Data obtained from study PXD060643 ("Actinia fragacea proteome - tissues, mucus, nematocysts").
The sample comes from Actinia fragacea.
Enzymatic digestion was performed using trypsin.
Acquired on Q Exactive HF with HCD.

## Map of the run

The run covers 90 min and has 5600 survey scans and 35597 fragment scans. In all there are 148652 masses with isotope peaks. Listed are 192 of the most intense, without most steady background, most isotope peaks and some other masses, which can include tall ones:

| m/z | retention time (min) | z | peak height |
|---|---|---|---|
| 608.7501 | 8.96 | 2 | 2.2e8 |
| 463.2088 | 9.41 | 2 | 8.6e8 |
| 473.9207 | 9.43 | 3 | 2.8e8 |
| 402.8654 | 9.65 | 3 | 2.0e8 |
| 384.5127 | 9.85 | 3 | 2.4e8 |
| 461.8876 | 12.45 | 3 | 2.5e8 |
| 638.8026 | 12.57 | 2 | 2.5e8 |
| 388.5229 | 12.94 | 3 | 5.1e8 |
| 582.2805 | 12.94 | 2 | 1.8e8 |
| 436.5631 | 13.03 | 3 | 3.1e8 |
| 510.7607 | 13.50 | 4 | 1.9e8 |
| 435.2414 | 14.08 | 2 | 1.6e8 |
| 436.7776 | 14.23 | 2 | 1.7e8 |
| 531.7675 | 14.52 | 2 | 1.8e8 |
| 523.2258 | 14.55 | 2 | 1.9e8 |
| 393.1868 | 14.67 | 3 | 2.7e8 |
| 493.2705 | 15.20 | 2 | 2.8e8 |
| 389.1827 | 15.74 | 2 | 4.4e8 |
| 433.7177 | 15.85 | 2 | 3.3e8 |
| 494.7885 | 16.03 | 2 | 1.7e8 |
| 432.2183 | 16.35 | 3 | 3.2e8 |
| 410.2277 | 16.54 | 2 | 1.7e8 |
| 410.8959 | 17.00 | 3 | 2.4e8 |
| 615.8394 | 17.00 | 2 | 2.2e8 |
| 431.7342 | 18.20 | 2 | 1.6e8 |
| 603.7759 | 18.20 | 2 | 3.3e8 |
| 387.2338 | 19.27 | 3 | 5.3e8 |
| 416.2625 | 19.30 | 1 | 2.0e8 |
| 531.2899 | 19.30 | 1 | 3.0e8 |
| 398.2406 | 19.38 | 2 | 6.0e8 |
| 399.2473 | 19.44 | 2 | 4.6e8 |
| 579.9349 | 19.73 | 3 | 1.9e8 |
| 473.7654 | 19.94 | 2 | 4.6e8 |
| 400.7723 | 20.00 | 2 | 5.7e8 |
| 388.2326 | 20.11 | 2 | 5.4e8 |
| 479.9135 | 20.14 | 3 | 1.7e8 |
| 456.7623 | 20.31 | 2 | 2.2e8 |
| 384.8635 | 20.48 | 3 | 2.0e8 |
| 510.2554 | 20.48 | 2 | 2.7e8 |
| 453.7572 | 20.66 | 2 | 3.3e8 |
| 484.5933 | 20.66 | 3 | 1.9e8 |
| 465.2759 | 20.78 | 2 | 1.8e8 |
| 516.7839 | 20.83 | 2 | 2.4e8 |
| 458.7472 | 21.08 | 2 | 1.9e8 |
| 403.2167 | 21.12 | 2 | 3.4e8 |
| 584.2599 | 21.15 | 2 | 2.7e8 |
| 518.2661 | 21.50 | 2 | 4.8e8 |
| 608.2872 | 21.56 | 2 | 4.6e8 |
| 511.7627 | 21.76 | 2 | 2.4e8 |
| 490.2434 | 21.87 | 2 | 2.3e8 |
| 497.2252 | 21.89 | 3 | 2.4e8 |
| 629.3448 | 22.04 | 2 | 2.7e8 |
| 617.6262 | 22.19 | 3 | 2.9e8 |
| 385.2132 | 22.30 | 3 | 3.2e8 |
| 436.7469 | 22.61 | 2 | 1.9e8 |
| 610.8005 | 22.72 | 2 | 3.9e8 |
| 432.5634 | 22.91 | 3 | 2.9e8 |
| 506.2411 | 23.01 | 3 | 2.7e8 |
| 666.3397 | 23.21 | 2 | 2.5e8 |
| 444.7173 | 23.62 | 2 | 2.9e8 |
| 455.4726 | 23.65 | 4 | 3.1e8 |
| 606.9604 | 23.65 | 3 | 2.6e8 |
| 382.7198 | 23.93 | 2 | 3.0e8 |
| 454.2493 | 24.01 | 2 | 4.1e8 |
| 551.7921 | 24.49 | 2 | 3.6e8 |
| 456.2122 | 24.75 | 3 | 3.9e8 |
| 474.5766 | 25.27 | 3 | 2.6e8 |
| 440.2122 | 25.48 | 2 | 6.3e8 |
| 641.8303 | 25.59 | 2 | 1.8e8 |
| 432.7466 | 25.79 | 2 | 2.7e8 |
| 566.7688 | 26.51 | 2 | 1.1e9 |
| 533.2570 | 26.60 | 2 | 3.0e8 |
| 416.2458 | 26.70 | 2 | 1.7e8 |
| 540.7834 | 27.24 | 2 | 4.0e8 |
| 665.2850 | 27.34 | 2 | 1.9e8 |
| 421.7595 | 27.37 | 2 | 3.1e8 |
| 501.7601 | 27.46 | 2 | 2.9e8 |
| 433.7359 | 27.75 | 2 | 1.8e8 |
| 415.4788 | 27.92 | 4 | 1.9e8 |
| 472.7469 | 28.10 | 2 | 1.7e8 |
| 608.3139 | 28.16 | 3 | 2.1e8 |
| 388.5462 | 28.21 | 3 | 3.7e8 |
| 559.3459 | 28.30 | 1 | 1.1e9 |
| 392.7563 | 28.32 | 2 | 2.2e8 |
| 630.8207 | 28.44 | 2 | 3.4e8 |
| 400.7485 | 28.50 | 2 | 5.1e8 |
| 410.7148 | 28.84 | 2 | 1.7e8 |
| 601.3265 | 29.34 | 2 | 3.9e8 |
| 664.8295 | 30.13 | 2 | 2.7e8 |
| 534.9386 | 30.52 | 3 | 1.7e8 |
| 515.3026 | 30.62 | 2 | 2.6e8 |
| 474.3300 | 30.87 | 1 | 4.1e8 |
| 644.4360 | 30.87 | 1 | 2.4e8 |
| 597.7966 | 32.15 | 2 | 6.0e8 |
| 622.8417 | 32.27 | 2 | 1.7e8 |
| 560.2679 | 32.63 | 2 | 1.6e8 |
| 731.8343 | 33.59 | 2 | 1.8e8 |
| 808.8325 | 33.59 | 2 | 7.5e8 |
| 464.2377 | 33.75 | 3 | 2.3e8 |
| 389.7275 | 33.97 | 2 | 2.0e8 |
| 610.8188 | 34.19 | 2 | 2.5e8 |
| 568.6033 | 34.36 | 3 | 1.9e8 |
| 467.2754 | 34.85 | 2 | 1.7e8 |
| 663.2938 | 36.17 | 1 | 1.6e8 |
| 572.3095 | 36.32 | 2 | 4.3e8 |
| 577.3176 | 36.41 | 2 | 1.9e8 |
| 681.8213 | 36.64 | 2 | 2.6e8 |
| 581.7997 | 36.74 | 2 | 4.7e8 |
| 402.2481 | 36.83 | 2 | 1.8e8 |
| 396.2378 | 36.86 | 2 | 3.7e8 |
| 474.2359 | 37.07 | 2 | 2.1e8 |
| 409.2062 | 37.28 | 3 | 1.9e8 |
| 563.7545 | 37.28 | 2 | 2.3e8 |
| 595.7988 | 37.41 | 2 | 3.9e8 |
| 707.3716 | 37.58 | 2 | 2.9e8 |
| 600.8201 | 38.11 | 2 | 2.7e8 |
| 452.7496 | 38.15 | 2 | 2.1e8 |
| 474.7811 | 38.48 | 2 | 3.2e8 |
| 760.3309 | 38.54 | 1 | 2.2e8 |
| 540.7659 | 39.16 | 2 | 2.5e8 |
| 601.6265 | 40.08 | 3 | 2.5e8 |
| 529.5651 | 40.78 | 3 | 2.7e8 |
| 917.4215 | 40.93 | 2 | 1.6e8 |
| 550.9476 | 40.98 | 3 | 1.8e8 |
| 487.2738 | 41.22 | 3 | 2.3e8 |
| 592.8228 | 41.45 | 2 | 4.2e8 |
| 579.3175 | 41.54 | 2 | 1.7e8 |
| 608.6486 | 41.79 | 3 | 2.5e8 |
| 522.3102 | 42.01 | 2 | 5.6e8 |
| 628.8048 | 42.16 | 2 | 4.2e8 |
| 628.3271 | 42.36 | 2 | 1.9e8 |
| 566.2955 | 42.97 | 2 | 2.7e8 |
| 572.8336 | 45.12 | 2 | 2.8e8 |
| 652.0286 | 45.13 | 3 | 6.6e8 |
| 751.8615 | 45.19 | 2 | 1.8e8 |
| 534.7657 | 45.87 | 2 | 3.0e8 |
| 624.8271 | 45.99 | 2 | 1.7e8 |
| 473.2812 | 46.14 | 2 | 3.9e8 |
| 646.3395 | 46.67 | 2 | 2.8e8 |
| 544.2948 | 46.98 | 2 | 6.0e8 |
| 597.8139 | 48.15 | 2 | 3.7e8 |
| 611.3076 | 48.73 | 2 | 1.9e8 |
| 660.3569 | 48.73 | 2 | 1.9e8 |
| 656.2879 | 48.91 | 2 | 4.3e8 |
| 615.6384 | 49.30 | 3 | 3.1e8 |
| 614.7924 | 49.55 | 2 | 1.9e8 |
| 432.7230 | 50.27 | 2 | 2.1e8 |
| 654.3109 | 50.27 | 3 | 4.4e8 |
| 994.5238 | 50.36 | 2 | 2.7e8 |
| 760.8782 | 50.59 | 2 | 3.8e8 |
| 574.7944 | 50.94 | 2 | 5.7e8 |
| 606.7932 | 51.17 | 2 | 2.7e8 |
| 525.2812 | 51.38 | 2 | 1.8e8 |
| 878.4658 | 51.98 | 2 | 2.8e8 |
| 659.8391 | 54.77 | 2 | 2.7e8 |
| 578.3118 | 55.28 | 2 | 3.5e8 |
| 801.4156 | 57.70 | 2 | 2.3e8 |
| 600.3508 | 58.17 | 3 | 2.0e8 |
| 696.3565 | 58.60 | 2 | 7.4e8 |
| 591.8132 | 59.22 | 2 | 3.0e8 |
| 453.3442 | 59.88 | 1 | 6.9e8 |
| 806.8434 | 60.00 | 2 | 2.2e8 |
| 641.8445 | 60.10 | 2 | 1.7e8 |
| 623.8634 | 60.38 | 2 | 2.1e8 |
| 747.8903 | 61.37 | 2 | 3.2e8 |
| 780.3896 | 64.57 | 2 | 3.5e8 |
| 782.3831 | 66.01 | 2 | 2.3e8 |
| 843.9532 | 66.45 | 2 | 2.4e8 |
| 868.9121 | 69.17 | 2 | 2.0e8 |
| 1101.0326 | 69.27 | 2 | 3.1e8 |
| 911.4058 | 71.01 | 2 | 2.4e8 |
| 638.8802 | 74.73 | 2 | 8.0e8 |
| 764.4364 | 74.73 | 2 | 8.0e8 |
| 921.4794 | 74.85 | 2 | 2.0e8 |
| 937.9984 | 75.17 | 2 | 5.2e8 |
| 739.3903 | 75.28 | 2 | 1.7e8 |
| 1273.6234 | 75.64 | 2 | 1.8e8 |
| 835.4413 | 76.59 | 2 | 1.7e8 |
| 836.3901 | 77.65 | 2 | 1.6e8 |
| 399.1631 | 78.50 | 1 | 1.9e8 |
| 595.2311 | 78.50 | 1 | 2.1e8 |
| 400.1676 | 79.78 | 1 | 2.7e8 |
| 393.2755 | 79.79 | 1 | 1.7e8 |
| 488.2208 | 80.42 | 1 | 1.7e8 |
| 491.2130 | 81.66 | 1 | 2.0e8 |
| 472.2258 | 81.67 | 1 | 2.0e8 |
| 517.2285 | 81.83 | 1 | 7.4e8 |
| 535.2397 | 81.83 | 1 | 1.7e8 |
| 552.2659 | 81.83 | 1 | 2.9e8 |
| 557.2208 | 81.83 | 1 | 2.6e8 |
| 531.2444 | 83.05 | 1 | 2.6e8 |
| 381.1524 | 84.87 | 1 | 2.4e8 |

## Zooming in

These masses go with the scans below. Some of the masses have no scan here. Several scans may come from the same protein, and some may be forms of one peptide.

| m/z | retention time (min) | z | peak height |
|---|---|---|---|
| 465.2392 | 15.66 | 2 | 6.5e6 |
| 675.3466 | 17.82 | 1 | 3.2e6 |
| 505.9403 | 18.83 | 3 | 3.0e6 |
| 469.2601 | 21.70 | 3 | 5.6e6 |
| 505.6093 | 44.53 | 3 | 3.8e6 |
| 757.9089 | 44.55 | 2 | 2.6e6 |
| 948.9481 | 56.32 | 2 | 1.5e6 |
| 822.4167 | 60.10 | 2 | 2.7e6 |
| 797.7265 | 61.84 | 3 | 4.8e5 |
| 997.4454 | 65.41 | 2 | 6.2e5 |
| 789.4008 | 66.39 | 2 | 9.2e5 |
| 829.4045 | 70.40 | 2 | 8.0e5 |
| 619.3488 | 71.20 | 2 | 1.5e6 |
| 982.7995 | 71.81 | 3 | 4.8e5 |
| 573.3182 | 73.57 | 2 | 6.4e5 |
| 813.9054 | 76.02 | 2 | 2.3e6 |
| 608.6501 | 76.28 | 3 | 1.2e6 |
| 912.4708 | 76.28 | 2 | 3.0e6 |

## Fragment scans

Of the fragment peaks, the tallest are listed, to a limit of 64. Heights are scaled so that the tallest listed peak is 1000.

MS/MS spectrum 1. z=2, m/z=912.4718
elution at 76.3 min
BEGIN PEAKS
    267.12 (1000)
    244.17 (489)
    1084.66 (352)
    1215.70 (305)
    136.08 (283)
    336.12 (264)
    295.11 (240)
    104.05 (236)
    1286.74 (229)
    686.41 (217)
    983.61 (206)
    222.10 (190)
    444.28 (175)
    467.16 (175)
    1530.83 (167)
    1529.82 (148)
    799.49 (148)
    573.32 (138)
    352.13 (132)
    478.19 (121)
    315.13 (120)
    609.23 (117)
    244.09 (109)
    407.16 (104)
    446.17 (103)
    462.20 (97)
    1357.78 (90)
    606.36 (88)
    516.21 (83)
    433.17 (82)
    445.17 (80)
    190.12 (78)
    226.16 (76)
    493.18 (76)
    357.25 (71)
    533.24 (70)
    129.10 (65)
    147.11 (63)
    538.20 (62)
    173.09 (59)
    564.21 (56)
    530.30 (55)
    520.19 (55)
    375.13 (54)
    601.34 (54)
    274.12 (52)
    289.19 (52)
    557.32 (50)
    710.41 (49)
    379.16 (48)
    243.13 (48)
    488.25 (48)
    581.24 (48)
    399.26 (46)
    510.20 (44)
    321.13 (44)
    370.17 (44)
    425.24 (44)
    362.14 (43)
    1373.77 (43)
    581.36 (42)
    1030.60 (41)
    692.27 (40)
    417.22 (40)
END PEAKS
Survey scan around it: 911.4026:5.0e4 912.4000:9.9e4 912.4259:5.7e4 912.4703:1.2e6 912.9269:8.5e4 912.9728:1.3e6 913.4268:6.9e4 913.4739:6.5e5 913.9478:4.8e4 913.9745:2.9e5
Peak annotations:
mz,ion
104.05,imm M
129.10,y1-18
136.08,imm Y
147.11,y1
173.09,int. TA
226.16,y2-18
243.13,int. LE
244.09,int. GDA
244.17,y2
267.12,a2
274.12,int. AAM
295.11,b2
315.13,int. GDAA
336.12,int. YGD
352.13,b3
357.25,y3
399.26,int. TALI
407.16,int. YGDA
417.22,int. MTAL
444.28,y4
467.16,b4
510.20,a5
520.19,b5-18
538.20,b5
573.32,y5
581.24,a6
609.23,b6
686.41,y6
799.49,y7
983.61,y9
1084.66,y10
1215.70,y11
1286.74,y12
1357.78,y13
1529.82,y15
1530.83,y15 M+1
Top hit: MYGDAAMTALILESLPK, 99%
Source protein: Flotillin-2a-like (LOC116288931, A0A6P8H8U5, Actinia tenebrosa)

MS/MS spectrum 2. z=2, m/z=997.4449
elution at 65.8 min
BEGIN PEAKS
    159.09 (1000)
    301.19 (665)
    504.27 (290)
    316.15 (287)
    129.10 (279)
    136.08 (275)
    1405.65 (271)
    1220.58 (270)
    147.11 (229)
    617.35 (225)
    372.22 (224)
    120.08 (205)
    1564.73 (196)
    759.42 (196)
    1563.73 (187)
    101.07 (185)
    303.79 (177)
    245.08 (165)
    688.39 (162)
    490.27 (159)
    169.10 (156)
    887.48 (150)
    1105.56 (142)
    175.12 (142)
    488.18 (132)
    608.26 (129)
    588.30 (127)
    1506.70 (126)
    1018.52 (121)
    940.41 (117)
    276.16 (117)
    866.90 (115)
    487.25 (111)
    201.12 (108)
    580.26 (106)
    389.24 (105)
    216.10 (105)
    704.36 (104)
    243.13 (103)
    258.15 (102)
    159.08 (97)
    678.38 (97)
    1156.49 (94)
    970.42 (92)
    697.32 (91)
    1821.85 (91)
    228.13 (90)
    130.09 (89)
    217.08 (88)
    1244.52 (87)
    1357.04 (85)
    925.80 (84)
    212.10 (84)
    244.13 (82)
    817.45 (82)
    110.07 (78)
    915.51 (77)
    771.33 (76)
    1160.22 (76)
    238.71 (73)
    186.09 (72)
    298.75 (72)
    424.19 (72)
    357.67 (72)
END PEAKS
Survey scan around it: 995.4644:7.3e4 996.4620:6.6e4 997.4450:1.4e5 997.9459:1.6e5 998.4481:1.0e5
Peak annotations:
mz,ion
101.07,imm Q
129.10,y1-18
130.09,y1-17
147.11,y1
159.08,int. GT
159.09,imm W
186.09,int. GQ
216.10,int. GTG
217.08,a2
243.13,int. LE
245.08,b2
258.15,y2-18
276.16,y2
389.24,y3
488.18,b4
504.27,y4
617.35,y5
688.39,y6
759.42,y7
866.90,y16-17^2
887.48,y8
1018.52,y9
1105.56,y10
1220.58,y11
1405.65,y13
1506.70,y14
1563.73,y15
1564.73,y15 M+1
Top hit: DEWGTGQDSMQAALDLEK, 99%
Source protein: Ferritin (LOC116295310, A0A6P8I236, Actinia tenebrosa)

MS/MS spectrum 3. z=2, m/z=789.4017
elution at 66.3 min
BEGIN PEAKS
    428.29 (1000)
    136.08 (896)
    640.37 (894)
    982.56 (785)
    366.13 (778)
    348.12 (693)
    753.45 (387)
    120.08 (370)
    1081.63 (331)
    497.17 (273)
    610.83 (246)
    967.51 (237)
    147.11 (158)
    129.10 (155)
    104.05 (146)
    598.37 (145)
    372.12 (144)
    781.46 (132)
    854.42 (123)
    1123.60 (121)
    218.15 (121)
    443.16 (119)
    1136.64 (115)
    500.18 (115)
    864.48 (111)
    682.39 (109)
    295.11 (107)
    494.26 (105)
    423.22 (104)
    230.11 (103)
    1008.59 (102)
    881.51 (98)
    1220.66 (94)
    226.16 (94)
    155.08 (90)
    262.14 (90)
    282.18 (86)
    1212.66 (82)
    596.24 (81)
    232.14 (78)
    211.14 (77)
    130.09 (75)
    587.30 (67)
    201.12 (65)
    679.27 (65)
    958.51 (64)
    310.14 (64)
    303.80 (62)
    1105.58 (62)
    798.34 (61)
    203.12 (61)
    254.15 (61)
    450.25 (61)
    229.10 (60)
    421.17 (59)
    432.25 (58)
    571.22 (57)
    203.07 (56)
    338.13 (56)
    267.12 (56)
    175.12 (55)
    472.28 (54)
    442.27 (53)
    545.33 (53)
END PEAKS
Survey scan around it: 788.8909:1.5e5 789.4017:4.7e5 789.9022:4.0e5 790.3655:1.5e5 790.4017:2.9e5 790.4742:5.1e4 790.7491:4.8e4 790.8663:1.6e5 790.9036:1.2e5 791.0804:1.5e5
Peak annotations:
mz,ion
104.05,imm M
129.10,y1-18
130.09,y1-17
136.08,imm Y
147.11,y1
201.12,y2-17
203.07,b2
211.14,int. LP
218.15,y2
230.11,int. TQ
267.12,int. YM-28
282.18,int. PLA
295.11,int. YM
310.14,int. PDP
338.13,a3
348.12,b3-18
366.13,b3
423.22,int. LPDP
428.29,y4
442.27,int. VTQL
494.26,int. PDPLA
497.17,b4
596.24,b5
640.37,y6
679.27,b6-18
753.45,y7
864.48,y8-17
881.51,y8
982.56,y9
1081.63,y10
1212.66,y11
Top hit: DSYMVTQLPDPLAK, 99%
Source protein: F-box protein At5g06550-like (LOC116300140, A0A6P8IEU9, Actinia tenebrosa)

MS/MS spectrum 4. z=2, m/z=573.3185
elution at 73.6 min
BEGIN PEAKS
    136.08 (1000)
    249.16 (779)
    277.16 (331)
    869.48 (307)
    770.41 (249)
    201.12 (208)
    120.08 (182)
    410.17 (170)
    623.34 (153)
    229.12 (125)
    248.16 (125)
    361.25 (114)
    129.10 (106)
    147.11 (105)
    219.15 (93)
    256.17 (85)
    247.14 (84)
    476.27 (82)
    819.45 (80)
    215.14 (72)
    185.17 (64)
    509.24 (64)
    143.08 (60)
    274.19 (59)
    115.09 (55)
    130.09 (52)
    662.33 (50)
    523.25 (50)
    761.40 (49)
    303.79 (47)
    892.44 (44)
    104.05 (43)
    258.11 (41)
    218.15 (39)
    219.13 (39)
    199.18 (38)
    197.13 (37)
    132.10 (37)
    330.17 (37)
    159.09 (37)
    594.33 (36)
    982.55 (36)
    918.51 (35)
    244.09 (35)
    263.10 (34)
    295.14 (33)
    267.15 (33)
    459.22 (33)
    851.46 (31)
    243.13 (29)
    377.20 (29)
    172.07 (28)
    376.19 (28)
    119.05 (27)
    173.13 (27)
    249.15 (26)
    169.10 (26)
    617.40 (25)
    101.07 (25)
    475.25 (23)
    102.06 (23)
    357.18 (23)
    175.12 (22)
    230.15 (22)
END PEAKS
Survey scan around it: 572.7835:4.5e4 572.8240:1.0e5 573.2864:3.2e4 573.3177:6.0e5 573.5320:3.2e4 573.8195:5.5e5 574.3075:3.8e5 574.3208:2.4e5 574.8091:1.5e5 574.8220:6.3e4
Peak annotations:
mz,ion
120.08,imm F
129.10,y1-18
130.09,y1-17
136.08,imm Y
147.11,y1
197.13,int. LT-18
201.12,int. DL-28
215.14,int. LT
219.15,int. VF-28
229.12,int. DL
230.15,y2-18
247.14,int. VF
248.16,y2
249.16,a2
263.10,int. FD
267.15,int. FF-28
277.16,b2
295.14,int. FF
330.17,int. DLT
361.25,y3
376.19,int. FDL
410.17,int. FFD
476.27,y4
509.24,int. VFFD
523.25,int. FFDL
623.34,y5
770.41,y6
851.46,y7-18
869.48,y7
982.55,y8
Top hit: YLVFFDLTK, 99%
Source protein: Choline transporter-like protein (LOC116308009, A0A6P8J2K5, Actinia tenebrosa)

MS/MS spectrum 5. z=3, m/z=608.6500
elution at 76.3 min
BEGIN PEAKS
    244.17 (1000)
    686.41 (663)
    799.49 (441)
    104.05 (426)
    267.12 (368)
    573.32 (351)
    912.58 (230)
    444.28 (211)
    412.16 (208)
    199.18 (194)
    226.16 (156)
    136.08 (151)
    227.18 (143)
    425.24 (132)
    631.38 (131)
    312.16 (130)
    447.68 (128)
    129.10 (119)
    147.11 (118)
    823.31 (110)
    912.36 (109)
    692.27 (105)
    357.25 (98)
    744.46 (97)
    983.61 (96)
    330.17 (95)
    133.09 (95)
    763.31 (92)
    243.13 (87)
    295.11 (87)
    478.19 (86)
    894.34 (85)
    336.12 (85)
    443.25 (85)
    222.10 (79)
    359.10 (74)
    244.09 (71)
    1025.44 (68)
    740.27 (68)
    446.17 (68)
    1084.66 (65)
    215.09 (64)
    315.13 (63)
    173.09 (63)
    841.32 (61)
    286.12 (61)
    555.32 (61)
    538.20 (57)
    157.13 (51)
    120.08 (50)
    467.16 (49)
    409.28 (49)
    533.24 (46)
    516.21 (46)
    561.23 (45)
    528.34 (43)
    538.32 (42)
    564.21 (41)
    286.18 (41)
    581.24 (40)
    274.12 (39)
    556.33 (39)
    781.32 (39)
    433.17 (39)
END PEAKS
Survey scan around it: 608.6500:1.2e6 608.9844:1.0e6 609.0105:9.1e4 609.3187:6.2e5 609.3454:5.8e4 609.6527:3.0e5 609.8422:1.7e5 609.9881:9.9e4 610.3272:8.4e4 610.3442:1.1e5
The same neutral mass as scan 1, at another charge and at about the same time. Recurring here: that scan's y2, y3, y4, y5, y6, y7, y9 and y10.
Peak annotations:
mz,ion
104.05,imm M
129.10,y1-18
136.08,imm Y
147.11,y1
173.09,int. TA
199.18,int. LI-28
226.16,y2-18
227.18,int. LI
243.13,int. LE
244.09,int. GDA
244.17,y2
267.12,a2
274.12,int. AAM
286.18,int. TAL
295.11,b2
312.16,int. LES-18
315.13,int. GDAA
330.17,int. LES
336.12,int. YGD
357.25,y3
443.25,int. ILES
444.28,y4
467.16,b4
538.20,b5
555.32,y5-18
573.32,y5
686.41,y6
740.27,b7
799.49,y7
823.31,b8-18
841.32,b8
912.36,b9
912.58,y8
983.61,y9
1025.44,b10
1084.66,y10
Top hit: MYGDAAMTALILESLPK, 99%
Source protein: Flotillin-2a-like (LOC116288931, A0A6P8H8U5, Actinia tenebrosa)

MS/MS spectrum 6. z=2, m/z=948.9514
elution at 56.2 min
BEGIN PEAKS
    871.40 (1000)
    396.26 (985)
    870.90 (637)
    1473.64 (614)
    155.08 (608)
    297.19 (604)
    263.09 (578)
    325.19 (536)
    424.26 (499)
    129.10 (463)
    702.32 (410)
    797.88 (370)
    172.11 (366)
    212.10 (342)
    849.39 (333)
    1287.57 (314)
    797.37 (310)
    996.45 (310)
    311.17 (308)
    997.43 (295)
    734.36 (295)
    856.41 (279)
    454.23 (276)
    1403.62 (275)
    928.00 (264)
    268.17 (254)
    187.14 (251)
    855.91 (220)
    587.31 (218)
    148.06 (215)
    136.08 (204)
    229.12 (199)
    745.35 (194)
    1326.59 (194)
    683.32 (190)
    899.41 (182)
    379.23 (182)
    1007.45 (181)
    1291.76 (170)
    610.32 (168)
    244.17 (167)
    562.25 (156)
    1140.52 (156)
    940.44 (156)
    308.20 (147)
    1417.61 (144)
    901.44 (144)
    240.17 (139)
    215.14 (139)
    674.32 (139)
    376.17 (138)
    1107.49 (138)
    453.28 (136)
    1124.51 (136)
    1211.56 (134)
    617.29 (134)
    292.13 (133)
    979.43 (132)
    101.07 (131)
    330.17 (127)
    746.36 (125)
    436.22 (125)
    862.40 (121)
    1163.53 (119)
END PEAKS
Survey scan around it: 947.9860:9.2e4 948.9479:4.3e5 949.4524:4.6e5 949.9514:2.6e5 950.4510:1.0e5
Peak annotations:
mz,ion
101.07,imm Q
129.10,a2
136.08,imm Y
148.06,y1
212.10,int. GPG
263.09,y2
268.17,int. PGL
311.17,b4
325.19,int. GPGL
330.17,int. TLD
376.17,y3
396.26,a5
424.26,b5
454.23,int. PGLGE
610.32,b7
617.29,int. PGLGEY
702.32,b13-17^2
734.36,y6
849.39,y7
862.40,y15-17^2
870.90,y15^2
871.40,y15^2 M+1
899.41,y16^2
901.44,b9
940.44,p-17^2
979.43,y8-17
996.45,y8
1107.49,y9-17
1124.51,y9
1163.53,b11
1287.57,y10
1473.64,y12
Top hit: VGPGLGEYQFDKETLDE, 99%
Source protein: Ferritin (LOC116295310, A0A6P8I236, Actinia tenebrosa)

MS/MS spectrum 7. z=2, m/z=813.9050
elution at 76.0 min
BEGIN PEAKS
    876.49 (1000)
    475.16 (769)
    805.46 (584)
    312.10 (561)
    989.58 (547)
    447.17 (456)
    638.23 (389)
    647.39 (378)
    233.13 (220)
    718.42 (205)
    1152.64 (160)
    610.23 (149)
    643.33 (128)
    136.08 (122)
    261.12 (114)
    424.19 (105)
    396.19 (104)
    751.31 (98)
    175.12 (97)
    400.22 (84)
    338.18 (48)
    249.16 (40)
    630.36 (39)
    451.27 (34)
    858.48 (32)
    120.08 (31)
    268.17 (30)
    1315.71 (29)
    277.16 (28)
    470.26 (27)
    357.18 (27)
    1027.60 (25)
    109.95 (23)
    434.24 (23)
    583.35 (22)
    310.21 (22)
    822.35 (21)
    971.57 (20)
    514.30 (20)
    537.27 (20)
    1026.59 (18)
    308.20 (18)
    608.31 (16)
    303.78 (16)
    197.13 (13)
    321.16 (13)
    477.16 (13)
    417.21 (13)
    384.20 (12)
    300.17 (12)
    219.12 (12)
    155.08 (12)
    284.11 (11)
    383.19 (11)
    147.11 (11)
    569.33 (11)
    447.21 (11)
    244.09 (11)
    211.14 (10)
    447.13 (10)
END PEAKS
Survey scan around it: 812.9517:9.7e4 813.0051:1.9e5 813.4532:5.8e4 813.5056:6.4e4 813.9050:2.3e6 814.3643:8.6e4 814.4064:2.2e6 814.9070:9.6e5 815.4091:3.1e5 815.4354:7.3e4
Peak annotations:
mz,ion
136.08,imm Y
175.12,y1
197.13,int. PV
233.13,int. PY-28
249.16,int. YL-28
261.12,int. PY
268.17,int. APV
277.16,int. YL
284.11,a3
310.21,int. PVL
312.10,b3
321.16,y2-17
338.18,y2
424.19,int. PYY
434.24,y3-17
447.17,a4
451.27,y3
475.16,b4
537.27,int. PYYL
608.31,int. PYYLA
610.23,a5
630.36,y5-17
638.23,b5
647.39,y5
718.42,y6
751.31,b6
805.46,y7
822.35,b7
858.48,y8-18
876.49,y8
971.57,y9-18
989.58,y9
1152.64,y10
1315.71,y11
Top hit: C(+39.99)APYYLASAPVLYR, 70%
Source protein: Choline transporter-like protein (LOC116308009, A0A6P8J2K5, Actinia tenebrosa), if the peptide is right

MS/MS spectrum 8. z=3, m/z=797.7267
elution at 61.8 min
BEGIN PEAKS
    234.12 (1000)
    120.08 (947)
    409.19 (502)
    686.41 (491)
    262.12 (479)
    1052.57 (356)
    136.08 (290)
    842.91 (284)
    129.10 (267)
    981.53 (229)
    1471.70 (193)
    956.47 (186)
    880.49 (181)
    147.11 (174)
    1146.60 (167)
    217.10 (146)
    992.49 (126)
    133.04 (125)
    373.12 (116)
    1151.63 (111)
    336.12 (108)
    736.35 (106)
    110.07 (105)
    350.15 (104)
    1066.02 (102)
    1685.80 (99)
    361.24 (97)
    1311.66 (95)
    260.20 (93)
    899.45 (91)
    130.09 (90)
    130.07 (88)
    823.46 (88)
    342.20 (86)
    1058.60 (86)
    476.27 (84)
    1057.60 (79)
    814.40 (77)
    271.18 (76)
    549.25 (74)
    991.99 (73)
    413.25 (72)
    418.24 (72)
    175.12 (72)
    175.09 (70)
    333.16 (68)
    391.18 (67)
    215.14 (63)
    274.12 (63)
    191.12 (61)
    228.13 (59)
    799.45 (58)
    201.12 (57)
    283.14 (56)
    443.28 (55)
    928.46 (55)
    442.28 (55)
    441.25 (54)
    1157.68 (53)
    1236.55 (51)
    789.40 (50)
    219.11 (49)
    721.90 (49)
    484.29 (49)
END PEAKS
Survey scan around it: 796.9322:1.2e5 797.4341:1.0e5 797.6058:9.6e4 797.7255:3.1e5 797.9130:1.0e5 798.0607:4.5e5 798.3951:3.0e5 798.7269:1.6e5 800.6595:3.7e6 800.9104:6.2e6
Peak annotations:
mz,ion
110.07,imm H
120.08,imm F
129.10,y1-18
130.09,y1-17
133.04,imm C(cam)
147.11,y1
191.12,int. FA-28
215.14,int. TI
219.11,int. FA
228.13,int. GGI
234.12,a2
260.20,y2
262.12,b2
333.16,int. FAGG
361.24,y3
391.18,b3-18
409.19,b3
476.27,y4
686.41,y6
736.35,y13^2
814.40,y15^2
823.46,y7
842.91,y16^2
880.49,y8
899.45,y17^2
956.47,y19^2
981.53,y9
991.99,y20^2
992.49,y20^2 M+1
1052.57,y10
1151.63,y11
1311.66,y12
1471.70,y13
Top hit: NFFAGGIGGVC(+57.02)C(+57.02)VATGHPLDTIK, 99%
Source protein: Mitochondrial carnitine/acylcarnitine carrier protein-like (LOC116287794, A0A6P8H1T1, Actinia tenebrosa)

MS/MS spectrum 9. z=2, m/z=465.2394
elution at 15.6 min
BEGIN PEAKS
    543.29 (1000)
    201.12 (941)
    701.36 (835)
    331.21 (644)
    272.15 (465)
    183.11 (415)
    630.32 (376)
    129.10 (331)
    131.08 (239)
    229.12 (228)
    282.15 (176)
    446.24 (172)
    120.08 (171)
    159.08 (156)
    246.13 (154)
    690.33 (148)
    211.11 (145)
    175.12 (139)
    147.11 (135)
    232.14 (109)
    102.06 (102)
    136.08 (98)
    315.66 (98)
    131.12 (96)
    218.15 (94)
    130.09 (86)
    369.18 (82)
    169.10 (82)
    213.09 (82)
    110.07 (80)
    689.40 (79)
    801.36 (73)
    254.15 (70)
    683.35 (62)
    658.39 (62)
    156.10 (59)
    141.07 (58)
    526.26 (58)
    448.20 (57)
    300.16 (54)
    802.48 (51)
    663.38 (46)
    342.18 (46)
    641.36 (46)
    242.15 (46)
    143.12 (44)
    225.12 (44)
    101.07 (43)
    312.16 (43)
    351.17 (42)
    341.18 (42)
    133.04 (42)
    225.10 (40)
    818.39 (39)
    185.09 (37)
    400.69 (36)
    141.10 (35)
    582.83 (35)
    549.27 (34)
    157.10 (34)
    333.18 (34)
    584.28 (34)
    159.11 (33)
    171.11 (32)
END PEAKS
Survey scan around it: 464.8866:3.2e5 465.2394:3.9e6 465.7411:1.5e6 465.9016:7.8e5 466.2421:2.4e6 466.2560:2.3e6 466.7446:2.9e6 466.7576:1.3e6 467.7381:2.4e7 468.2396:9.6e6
Peak annotations:
mz,ion
102.06,a1
129.10,int. VG-28
131.08,int. AS-28
141.07,int. AS-18
143.12,int. VA-28
157.10,int. VG
159.08,int. AS
171.11,int. VA
175.12,y1
185.09,int. SP
201.12,a2
211.11,b2-18
213.09,int. PD
229.12,b2
232.14,y2
272.15,y5^2
282.15,b3-18
300.16,b3
312.16,int. PDV
315.66,y6^2
331.21,y3
342.18,y7-18^2
369.18,b4-18
446.24,y4
526.26,y5-17
543.29,y5
630.32,y6
683.35,y7-18
701.36,y7
Top hit: EVASPDVGR, 99%
Source protein: Flotillin-2a-like (LOC116288931, A0A6P8H8U5, Actinia tenebrosa)

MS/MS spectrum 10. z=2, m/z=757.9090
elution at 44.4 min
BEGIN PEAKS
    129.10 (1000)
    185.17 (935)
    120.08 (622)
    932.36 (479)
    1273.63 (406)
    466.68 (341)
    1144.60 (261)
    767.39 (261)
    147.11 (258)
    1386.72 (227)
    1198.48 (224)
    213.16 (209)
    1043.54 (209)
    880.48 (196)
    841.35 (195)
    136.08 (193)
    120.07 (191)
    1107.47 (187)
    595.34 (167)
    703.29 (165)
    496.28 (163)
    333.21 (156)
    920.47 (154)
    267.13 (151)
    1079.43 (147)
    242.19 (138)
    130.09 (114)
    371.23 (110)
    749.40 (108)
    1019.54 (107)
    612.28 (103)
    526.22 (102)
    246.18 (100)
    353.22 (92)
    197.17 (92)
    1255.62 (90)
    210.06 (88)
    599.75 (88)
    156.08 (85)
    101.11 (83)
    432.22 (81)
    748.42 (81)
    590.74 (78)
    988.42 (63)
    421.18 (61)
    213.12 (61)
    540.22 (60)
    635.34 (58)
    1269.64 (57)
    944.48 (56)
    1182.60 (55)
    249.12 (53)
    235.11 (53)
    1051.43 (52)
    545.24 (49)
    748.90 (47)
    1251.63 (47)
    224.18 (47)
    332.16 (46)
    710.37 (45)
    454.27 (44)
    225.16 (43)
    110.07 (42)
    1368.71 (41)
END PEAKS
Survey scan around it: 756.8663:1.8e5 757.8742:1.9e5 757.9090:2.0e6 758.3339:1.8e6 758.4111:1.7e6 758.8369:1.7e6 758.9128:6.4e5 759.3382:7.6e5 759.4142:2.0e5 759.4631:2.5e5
Peak annotations:
mz,ion
101.11,a1
129.10,y1-18
130.09,y1-17
136.08,imm Y
147.11,y1
224.18,b2-18
225.16,b2-17
242.19,b2
246.18,y2
333.21,y3
353.22,b3-18
371.23,b3
454.27,b4-18
496.28,y4
595.34,y5
635.34,b5
710.37,y6
748.42,b6
748.90,p-18^2
749.40,p-17^2
767.39,y7
880.48,y8
920.47,b8
1019.54,b9
1043.54,y9
1144.60,y10
1182.60,b10
1251.63,b11-18
1255.62,y11-18
1269.64,b11
1273.63,y11
1368.71,b12
1386.72,y12
Top hit: KLETYLGDVYSVK, 99%
Source protein: legumain (LOC116300537, A0A6P8ICH8, Actinia tenebrosa)

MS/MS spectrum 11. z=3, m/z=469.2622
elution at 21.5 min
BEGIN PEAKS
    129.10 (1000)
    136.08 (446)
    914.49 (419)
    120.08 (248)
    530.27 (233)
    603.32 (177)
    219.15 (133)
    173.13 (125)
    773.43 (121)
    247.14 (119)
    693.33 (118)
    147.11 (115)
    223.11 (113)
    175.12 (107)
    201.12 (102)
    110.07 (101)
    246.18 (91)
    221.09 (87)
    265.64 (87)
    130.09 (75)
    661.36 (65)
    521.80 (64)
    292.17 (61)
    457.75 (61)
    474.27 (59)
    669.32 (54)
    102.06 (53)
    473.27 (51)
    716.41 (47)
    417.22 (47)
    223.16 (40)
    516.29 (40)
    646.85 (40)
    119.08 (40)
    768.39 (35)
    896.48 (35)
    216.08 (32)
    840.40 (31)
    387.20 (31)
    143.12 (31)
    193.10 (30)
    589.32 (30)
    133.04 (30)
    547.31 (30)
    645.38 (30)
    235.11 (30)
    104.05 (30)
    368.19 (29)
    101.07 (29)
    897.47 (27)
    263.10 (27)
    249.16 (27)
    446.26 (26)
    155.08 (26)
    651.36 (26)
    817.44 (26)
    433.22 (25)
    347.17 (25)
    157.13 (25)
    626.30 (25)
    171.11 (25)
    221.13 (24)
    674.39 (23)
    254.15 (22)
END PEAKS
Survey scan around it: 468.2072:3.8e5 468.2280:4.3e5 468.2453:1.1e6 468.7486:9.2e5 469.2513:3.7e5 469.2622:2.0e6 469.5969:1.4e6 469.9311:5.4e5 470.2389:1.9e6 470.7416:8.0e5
Peak annotations:
mz,ion
102.06,imm E
129.10,y1-18
130.09,y1-17
136.08,imm Y
147.11,y1
173.13,a2
201.12,b2
246.18,y2
254.15,int. PGV
368.19,int. PGVN
446.26,y4
457.75,y9^2
474.27,b4-18
521.80,y10^2
547.31,y5
646.85,y12^2
661.36,y6
817.44,y8
896.48,y9-18
897.47,y9-17
914.49,y9
Top hit: ISYKPGVNTAEVK, 99%
Source protein: Uncharacterized protein LOC116297142 (LOC116297142, A0A6P8I937, Actinia tenebrosa)

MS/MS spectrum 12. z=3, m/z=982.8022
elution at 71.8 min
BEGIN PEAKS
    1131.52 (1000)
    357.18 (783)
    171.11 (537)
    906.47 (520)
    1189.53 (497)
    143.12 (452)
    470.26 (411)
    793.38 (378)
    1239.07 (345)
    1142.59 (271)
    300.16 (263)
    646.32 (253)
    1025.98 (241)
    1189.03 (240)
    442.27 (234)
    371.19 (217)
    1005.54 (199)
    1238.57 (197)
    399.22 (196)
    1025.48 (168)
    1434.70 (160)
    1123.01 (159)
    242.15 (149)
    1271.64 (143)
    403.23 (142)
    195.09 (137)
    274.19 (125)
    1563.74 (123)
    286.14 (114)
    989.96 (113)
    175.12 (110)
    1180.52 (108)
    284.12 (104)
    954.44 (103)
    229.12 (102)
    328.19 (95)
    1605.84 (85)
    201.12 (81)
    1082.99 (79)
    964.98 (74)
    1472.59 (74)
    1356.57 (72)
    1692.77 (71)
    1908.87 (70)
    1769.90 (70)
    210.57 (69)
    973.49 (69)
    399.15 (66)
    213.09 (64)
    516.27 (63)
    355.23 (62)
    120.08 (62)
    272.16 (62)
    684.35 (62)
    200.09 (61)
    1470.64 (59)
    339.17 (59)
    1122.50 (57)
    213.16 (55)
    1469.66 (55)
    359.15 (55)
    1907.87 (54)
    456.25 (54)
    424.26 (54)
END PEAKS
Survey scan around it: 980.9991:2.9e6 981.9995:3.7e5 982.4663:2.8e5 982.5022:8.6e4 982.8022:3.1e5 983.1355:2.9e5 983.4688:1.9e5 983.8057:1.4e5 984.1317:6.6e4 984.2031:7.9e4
Peak annotations: -
Top hit: no reliable match

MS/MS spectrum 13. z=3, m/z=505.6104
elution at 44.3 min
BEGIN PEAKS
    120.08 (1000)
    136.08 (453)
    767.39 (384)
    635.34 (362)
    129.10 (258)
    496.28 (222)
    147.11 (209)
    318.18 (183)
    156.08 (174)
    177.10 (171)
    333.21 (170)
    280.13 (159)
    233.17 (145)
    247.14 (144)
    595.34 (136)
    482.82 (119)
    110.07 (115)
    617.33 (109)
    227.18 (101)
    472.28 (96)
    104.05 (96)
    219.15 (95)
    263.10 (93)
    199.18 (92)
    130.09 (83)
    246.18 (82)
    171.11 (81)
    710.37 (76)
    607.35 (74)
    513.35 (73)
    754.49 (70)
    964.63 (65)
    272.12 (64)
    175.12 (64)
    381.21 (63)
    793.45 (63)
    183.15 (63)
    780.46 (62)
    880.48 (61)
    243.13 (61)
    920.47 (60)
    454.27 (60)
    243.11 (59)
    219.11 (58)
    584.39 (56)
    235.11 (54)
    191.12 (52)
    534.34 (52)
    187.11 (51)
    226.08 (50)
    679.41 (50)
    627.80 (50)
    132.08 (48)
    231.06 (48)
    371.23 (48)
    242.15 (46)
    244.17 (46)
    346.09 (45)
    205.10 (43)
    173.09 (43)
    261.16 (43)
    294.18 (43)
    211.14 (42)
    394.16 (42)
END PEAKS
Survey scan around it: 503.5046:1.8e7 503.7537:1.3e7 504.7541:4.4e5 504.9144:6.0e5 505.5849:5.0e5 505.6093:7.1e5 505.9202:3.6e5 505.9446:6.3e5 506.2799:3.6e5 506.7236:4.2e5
The same neutral mass as scan 10, at another charge and at about the same time. Shared peaks include scan 10's y1, y2, y3, y4, y5, y6, y7 and y8.
Peak annotations:
mz,ion
129.10,y1-18
130.09,y1-17
136.08,imm Y
147.11,y1
246.18,y2
272.12,int. GDV
333.21,y3
371.23,b3
394.16,int. ETY
454.27,b4-18
472.28,b4
496.28,y4
595.34,y5
607.35,a5
617.33,b5-18
635.34,b5
710.37,y6
767.39,y7
880.48,y8
920.47,b8
Top hit: KLETYLGDVYSVK, 99%
Source protein: legumain (LOC116300537, A0A6P8ICH8, Actinia tenebrosa)

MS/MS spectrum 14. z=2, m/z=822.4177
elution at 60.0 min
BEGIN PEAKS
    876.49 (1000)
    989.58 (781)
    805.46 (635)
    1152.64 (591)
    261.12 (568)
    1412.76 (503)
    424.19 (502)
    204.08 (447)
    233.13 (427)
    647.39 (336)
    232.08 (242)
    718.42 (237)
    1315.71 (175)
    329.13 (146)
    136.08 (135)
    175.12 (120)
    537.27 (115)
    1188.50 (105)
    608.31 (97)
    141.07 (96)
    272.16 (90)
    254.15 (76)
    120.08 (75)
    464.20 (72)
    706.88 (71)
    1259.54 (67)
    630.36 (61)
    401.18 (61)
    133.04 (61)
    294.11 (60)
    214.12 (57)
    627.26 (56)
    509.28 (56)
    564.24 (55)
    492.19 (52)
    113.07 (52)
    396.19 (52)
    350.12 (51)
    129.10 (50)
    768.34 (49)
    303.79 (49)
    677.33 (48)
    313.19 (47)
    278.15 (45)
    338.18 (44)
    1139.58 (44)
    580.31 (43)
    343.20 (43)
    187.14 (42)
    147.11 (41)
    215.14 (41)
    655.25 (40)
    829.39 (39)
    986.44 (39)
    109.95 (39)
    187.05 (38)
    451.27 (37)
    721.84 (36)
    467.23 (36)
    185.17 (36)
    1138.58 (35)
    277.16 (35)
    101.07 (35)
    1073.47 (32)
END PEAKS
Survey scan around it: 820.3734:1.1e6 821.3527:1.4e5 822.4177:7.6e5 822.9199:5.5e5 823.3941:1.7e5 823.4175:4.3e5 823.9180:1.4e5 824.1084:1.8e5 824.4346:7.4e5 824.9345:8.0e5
Peak annotations:
mz,ion
133.04,a1
136.08,imm Y
175.12,y1
204.08,a2
232.08,b2
233.13,int. PY-28
254.15,int. LAS-18
261.12,int. PY
272.16,int. LAS
277.16,int. YL
329.13,b3
338.18,y2
343.20,int. LASA
424.19,int. PYY
451.27,y3
464.20,a4
492.19,b4
537.27,int. PYYL
608.31,int. PYYLA
627.26,a5
630.36,y5-17
647.39,y5
655.25,b5
706.88,y12^2
718.42,y6
768.34,b6
805.46,y7
876.49,y8
989.58,y9
1152.64,y10
1315.71,y11
1412.76,y12
Top hit: C(+57.02)APYYLASAPVLYR, 99%
Source protein: Choline transporter-like protein (LOC116308009, A0A6P8J2K5, Actinia tenebrosa)

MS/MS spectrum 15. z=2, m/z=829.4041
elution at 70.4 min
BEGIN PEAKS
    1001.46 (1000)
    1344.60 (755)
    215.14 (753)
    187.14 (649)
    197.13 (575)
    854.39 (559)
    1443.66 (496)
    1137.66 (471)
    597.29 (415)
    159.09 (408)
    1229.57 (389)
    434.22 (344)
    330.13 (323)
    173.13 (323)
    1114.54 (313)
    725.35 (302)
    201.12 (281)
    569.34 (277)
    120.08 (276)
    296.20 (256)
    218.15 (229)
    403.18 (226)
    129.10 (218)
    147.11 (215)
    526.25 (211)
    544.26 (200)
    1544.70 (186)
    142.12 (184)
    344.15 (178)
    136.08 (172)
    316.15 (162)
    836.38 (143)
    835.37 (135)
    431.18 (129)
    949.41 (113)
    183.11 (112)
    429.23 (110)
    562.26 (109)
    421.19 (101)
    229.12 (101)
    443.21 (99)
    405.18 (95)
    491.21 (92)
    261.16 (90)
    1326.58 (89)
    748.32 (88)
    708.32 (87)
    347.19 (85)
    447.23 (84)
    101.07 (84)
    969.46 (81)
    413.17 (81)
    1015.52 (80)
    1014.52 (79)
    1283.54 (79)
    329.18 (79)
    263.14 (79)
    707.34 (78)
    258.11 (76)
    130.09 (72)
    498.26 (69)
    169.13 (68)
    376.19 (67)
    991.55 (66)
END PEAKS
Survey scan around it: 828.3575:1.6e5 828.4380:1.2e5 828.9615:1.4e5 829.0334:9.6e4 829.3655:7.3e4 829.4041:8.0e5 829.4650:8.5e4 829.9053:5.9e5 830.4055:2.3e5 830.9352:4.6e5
Peak annotations:
mz,ion
101.07,imm Q
120.08,imm F
129.10,y1-18
130.09,y1-17
136.08,imm Y
147.11,y1
187.14,a2
197.13,b2-18
201.12,y2-17
215.14,b2
218.15,y2
229.12,int. DL
258.11,int. EQ
261.16,int. LF
296.20,b3-18
316.15,int. TVD
329.18,y3-18
330.13,int. VDD
344.15,int. DDL
347.19,y3
376.19,int. DLF
405.18,int. FEQ
429.23,b4
431.18,int. TVDD
434.22,y4
443.21,int. VDDL
491.21,int. DDLF
526.25,b5-18
544.26,b5
597.29,y5
707.34,y6-18
708.32,y6-17
725.35,y6
836.38,y7-18
854.39,y7
1001.46,y8
1114.54,y9
1229.57,y10
1326.58,y11-18
1344.60,y11
1443.66,y12
1544.70,y13
Top hit: ITVDDLFEQYSEAK, 99%
Source protein: F-box protein At5g06550-like (LOC116300140, A0A6P8IEU9, Actinia tenebrosa)
Likely co-fragmented peptide: MAQEQEEGSVLDAFNSWDQSGR, charge 3, m/z 828.70; its peaks: y4 447.23, y5 562.26, y7 835.37, y8 949.41

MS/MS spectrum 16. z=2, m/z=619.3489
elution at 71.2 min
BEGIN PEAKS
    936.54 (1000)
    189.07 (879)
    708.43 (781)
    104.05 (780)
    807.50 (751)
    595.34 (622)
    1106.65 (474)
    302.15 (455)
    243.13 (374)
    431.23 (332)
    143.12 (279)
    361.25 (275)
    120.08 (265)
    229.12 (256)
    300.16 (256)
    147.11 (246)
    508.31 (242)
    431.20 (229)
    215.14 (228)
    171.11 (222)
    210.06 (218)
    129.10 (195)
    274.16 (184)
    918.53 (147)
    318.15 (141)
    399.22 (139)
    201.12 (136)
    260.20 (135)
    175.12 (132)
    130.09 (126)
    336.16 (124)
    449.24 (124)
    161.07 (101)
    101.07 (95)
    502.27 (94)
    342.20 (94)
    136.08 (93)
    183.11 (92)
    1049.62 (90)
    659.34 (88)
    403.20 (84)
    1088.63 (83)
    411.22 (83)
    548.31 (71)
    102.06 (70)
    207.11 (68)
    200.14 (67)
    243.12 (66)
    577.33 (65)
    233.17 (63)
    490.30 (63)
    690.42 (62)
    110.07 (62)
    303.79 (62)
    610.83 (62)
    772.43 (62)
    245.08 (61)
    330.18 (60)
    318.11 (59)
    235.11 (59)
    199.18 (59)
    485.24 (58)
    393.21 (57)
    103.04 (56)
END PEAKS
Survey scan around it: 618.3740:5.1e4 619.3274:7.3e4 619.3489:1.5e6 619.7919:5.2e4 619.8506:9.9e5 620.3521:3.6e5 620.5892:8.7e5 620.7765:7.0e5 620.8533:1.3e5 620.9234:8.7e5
Peak annotations:
mz,ion
102.06,imm E
104.05,imm M
120.08,imm F
129.10,y1-18
130.09,y1-17
143.12,int. GI-28
147.11,y1
161.07,a2
171.11,int. GI
183.11,int. LS-18
189.07,b2
201.12,int. LS
207.11,int. SF-28
215.14,int. TI
229.12,int. EV
235.11,int. SF
243.13,int. IE
260.20,y2
274.16,a3
300.16,int. GIE
302.15,b3
318.15,int. SFT-18
336.16,int. SFT
342.20,int. IEV
361.25,y3
399.22,int. GIEV
403.20,a4
431.20,b4
449.24,int. LSFT
490.30,y4-18
508.31,y4
577.33,y5-18
595.34,y5
610.83,p-17^2
690.42,y6-18
708.43,y6
807.50,y7
918.53,y8-18
936.54,y8
1049.62,y9
1088.63,y10-18
1106.65,y10
Top hit: MGIEVLSFTIK, 99%
Source protein: Flotillin-2a-like (LOC116288931, A0A6P8H8U5, Actinia tenebrosa)

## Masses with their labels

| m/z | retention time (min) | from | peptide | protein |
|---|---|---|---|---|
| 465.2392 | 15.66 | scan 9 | EVASPDVGR | Flotillin-2a-like (A0A6P8H8U5) |
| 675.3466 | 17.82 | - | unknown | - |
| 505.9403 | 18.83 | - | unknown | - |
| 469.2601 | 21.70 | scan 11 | ISYKPGVNTAEVK | Uncharacterized protein LOC116297142 (A0A6P8I937) |
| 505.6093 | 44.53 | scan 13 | KLETYLGDVYSVK | legumain (A0A6P8ICH8) |
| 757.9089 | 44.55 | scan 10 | KLETYLGDVYSVK | legumain (A0A6P8ICH8) |
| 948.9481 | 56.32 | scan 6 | VGPGLGEYQFDKETLDE | Ferritin (A0A6P8I236) |
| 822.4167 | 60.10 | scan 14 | C(+57.02)APYYLASAPVLYR | Choline transporter-like protein (A0A6P8J2K5) |
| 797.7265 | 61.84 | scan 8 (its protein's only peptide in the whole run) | NFFAGGIGGVC(+57.02)C(+57.02)VATGHPLDTIK | Mitochondrial carnitine/acylcarnitine carrier protein-like (A0A6P8H1T1) (rests on one peptide) |
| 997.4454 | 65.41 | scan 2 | DEWGTGQDSMQAALDLEK | Ferritin (A0A6P8I236) |
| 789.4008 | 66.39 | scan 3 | DSYMVTQLPDPLAK | F-box protein At5g06550-like (A0A6P8IEU9) |
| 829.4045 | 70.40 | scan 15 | ITVDDLFEQYSEAK | F-box protein At5g06550-like (A0A6P8IEU9) |
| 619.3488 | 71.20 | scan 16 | MGIEVLSFTIK | Flotillin-2a-like (A0A6P8H8U5) |
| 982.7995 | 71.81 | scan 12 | unknown | - |
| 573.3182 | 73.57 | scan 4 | YLVFFDLTK | Choline transporter-like protein (A0A6P8J2K5) |
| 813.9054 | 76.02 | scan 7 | C(+39.99)APYYLASAPVLYR (uncertain) | Choline transporter-like protein (A0A6P8J2K5), if the peptide is right |
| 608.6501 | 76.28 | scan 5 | MYGDAAMTALILESLPK | Flotillin-2a-like (A0A6P8H8U5) |
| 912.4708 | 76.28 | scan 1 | MYGDAAMTALILESLPK | Flotillin-2a-like (A0A6P8H8U5) |

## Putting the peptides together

- Scans 1, 5, 9 and 16: 3 peptides of Flotillin-2a-like (LOC116288931, A0A6P8H8U5, Actinia tenebrosa). These scans cover residues 136-155 and 350-366 of its 427 residues.
- Scans 2 and 6: 2 peptides of Ferritin (LOC116295310, A0A6P8I236, Actinia tenebrosa). These scans cover residues 87-104 and 154-170 of its 170 residues.
- Scans 3 and 15: 2 peptides of F-box protein At5g06550-like (LOC116300140, A0A6P8IEU9, Actinia tenebrosa). These scans cover residues 132-145 and 337-350 of its 526 residues.
- Scans 4 and 14: 2 peptides of Choline transporter-like protein (LOC116308009, A0A6P8J2K5, Actinia tenebrosa). These scans cover residues 93-101 and 164-177 of its 716 residues. Scan 7 may belong here too.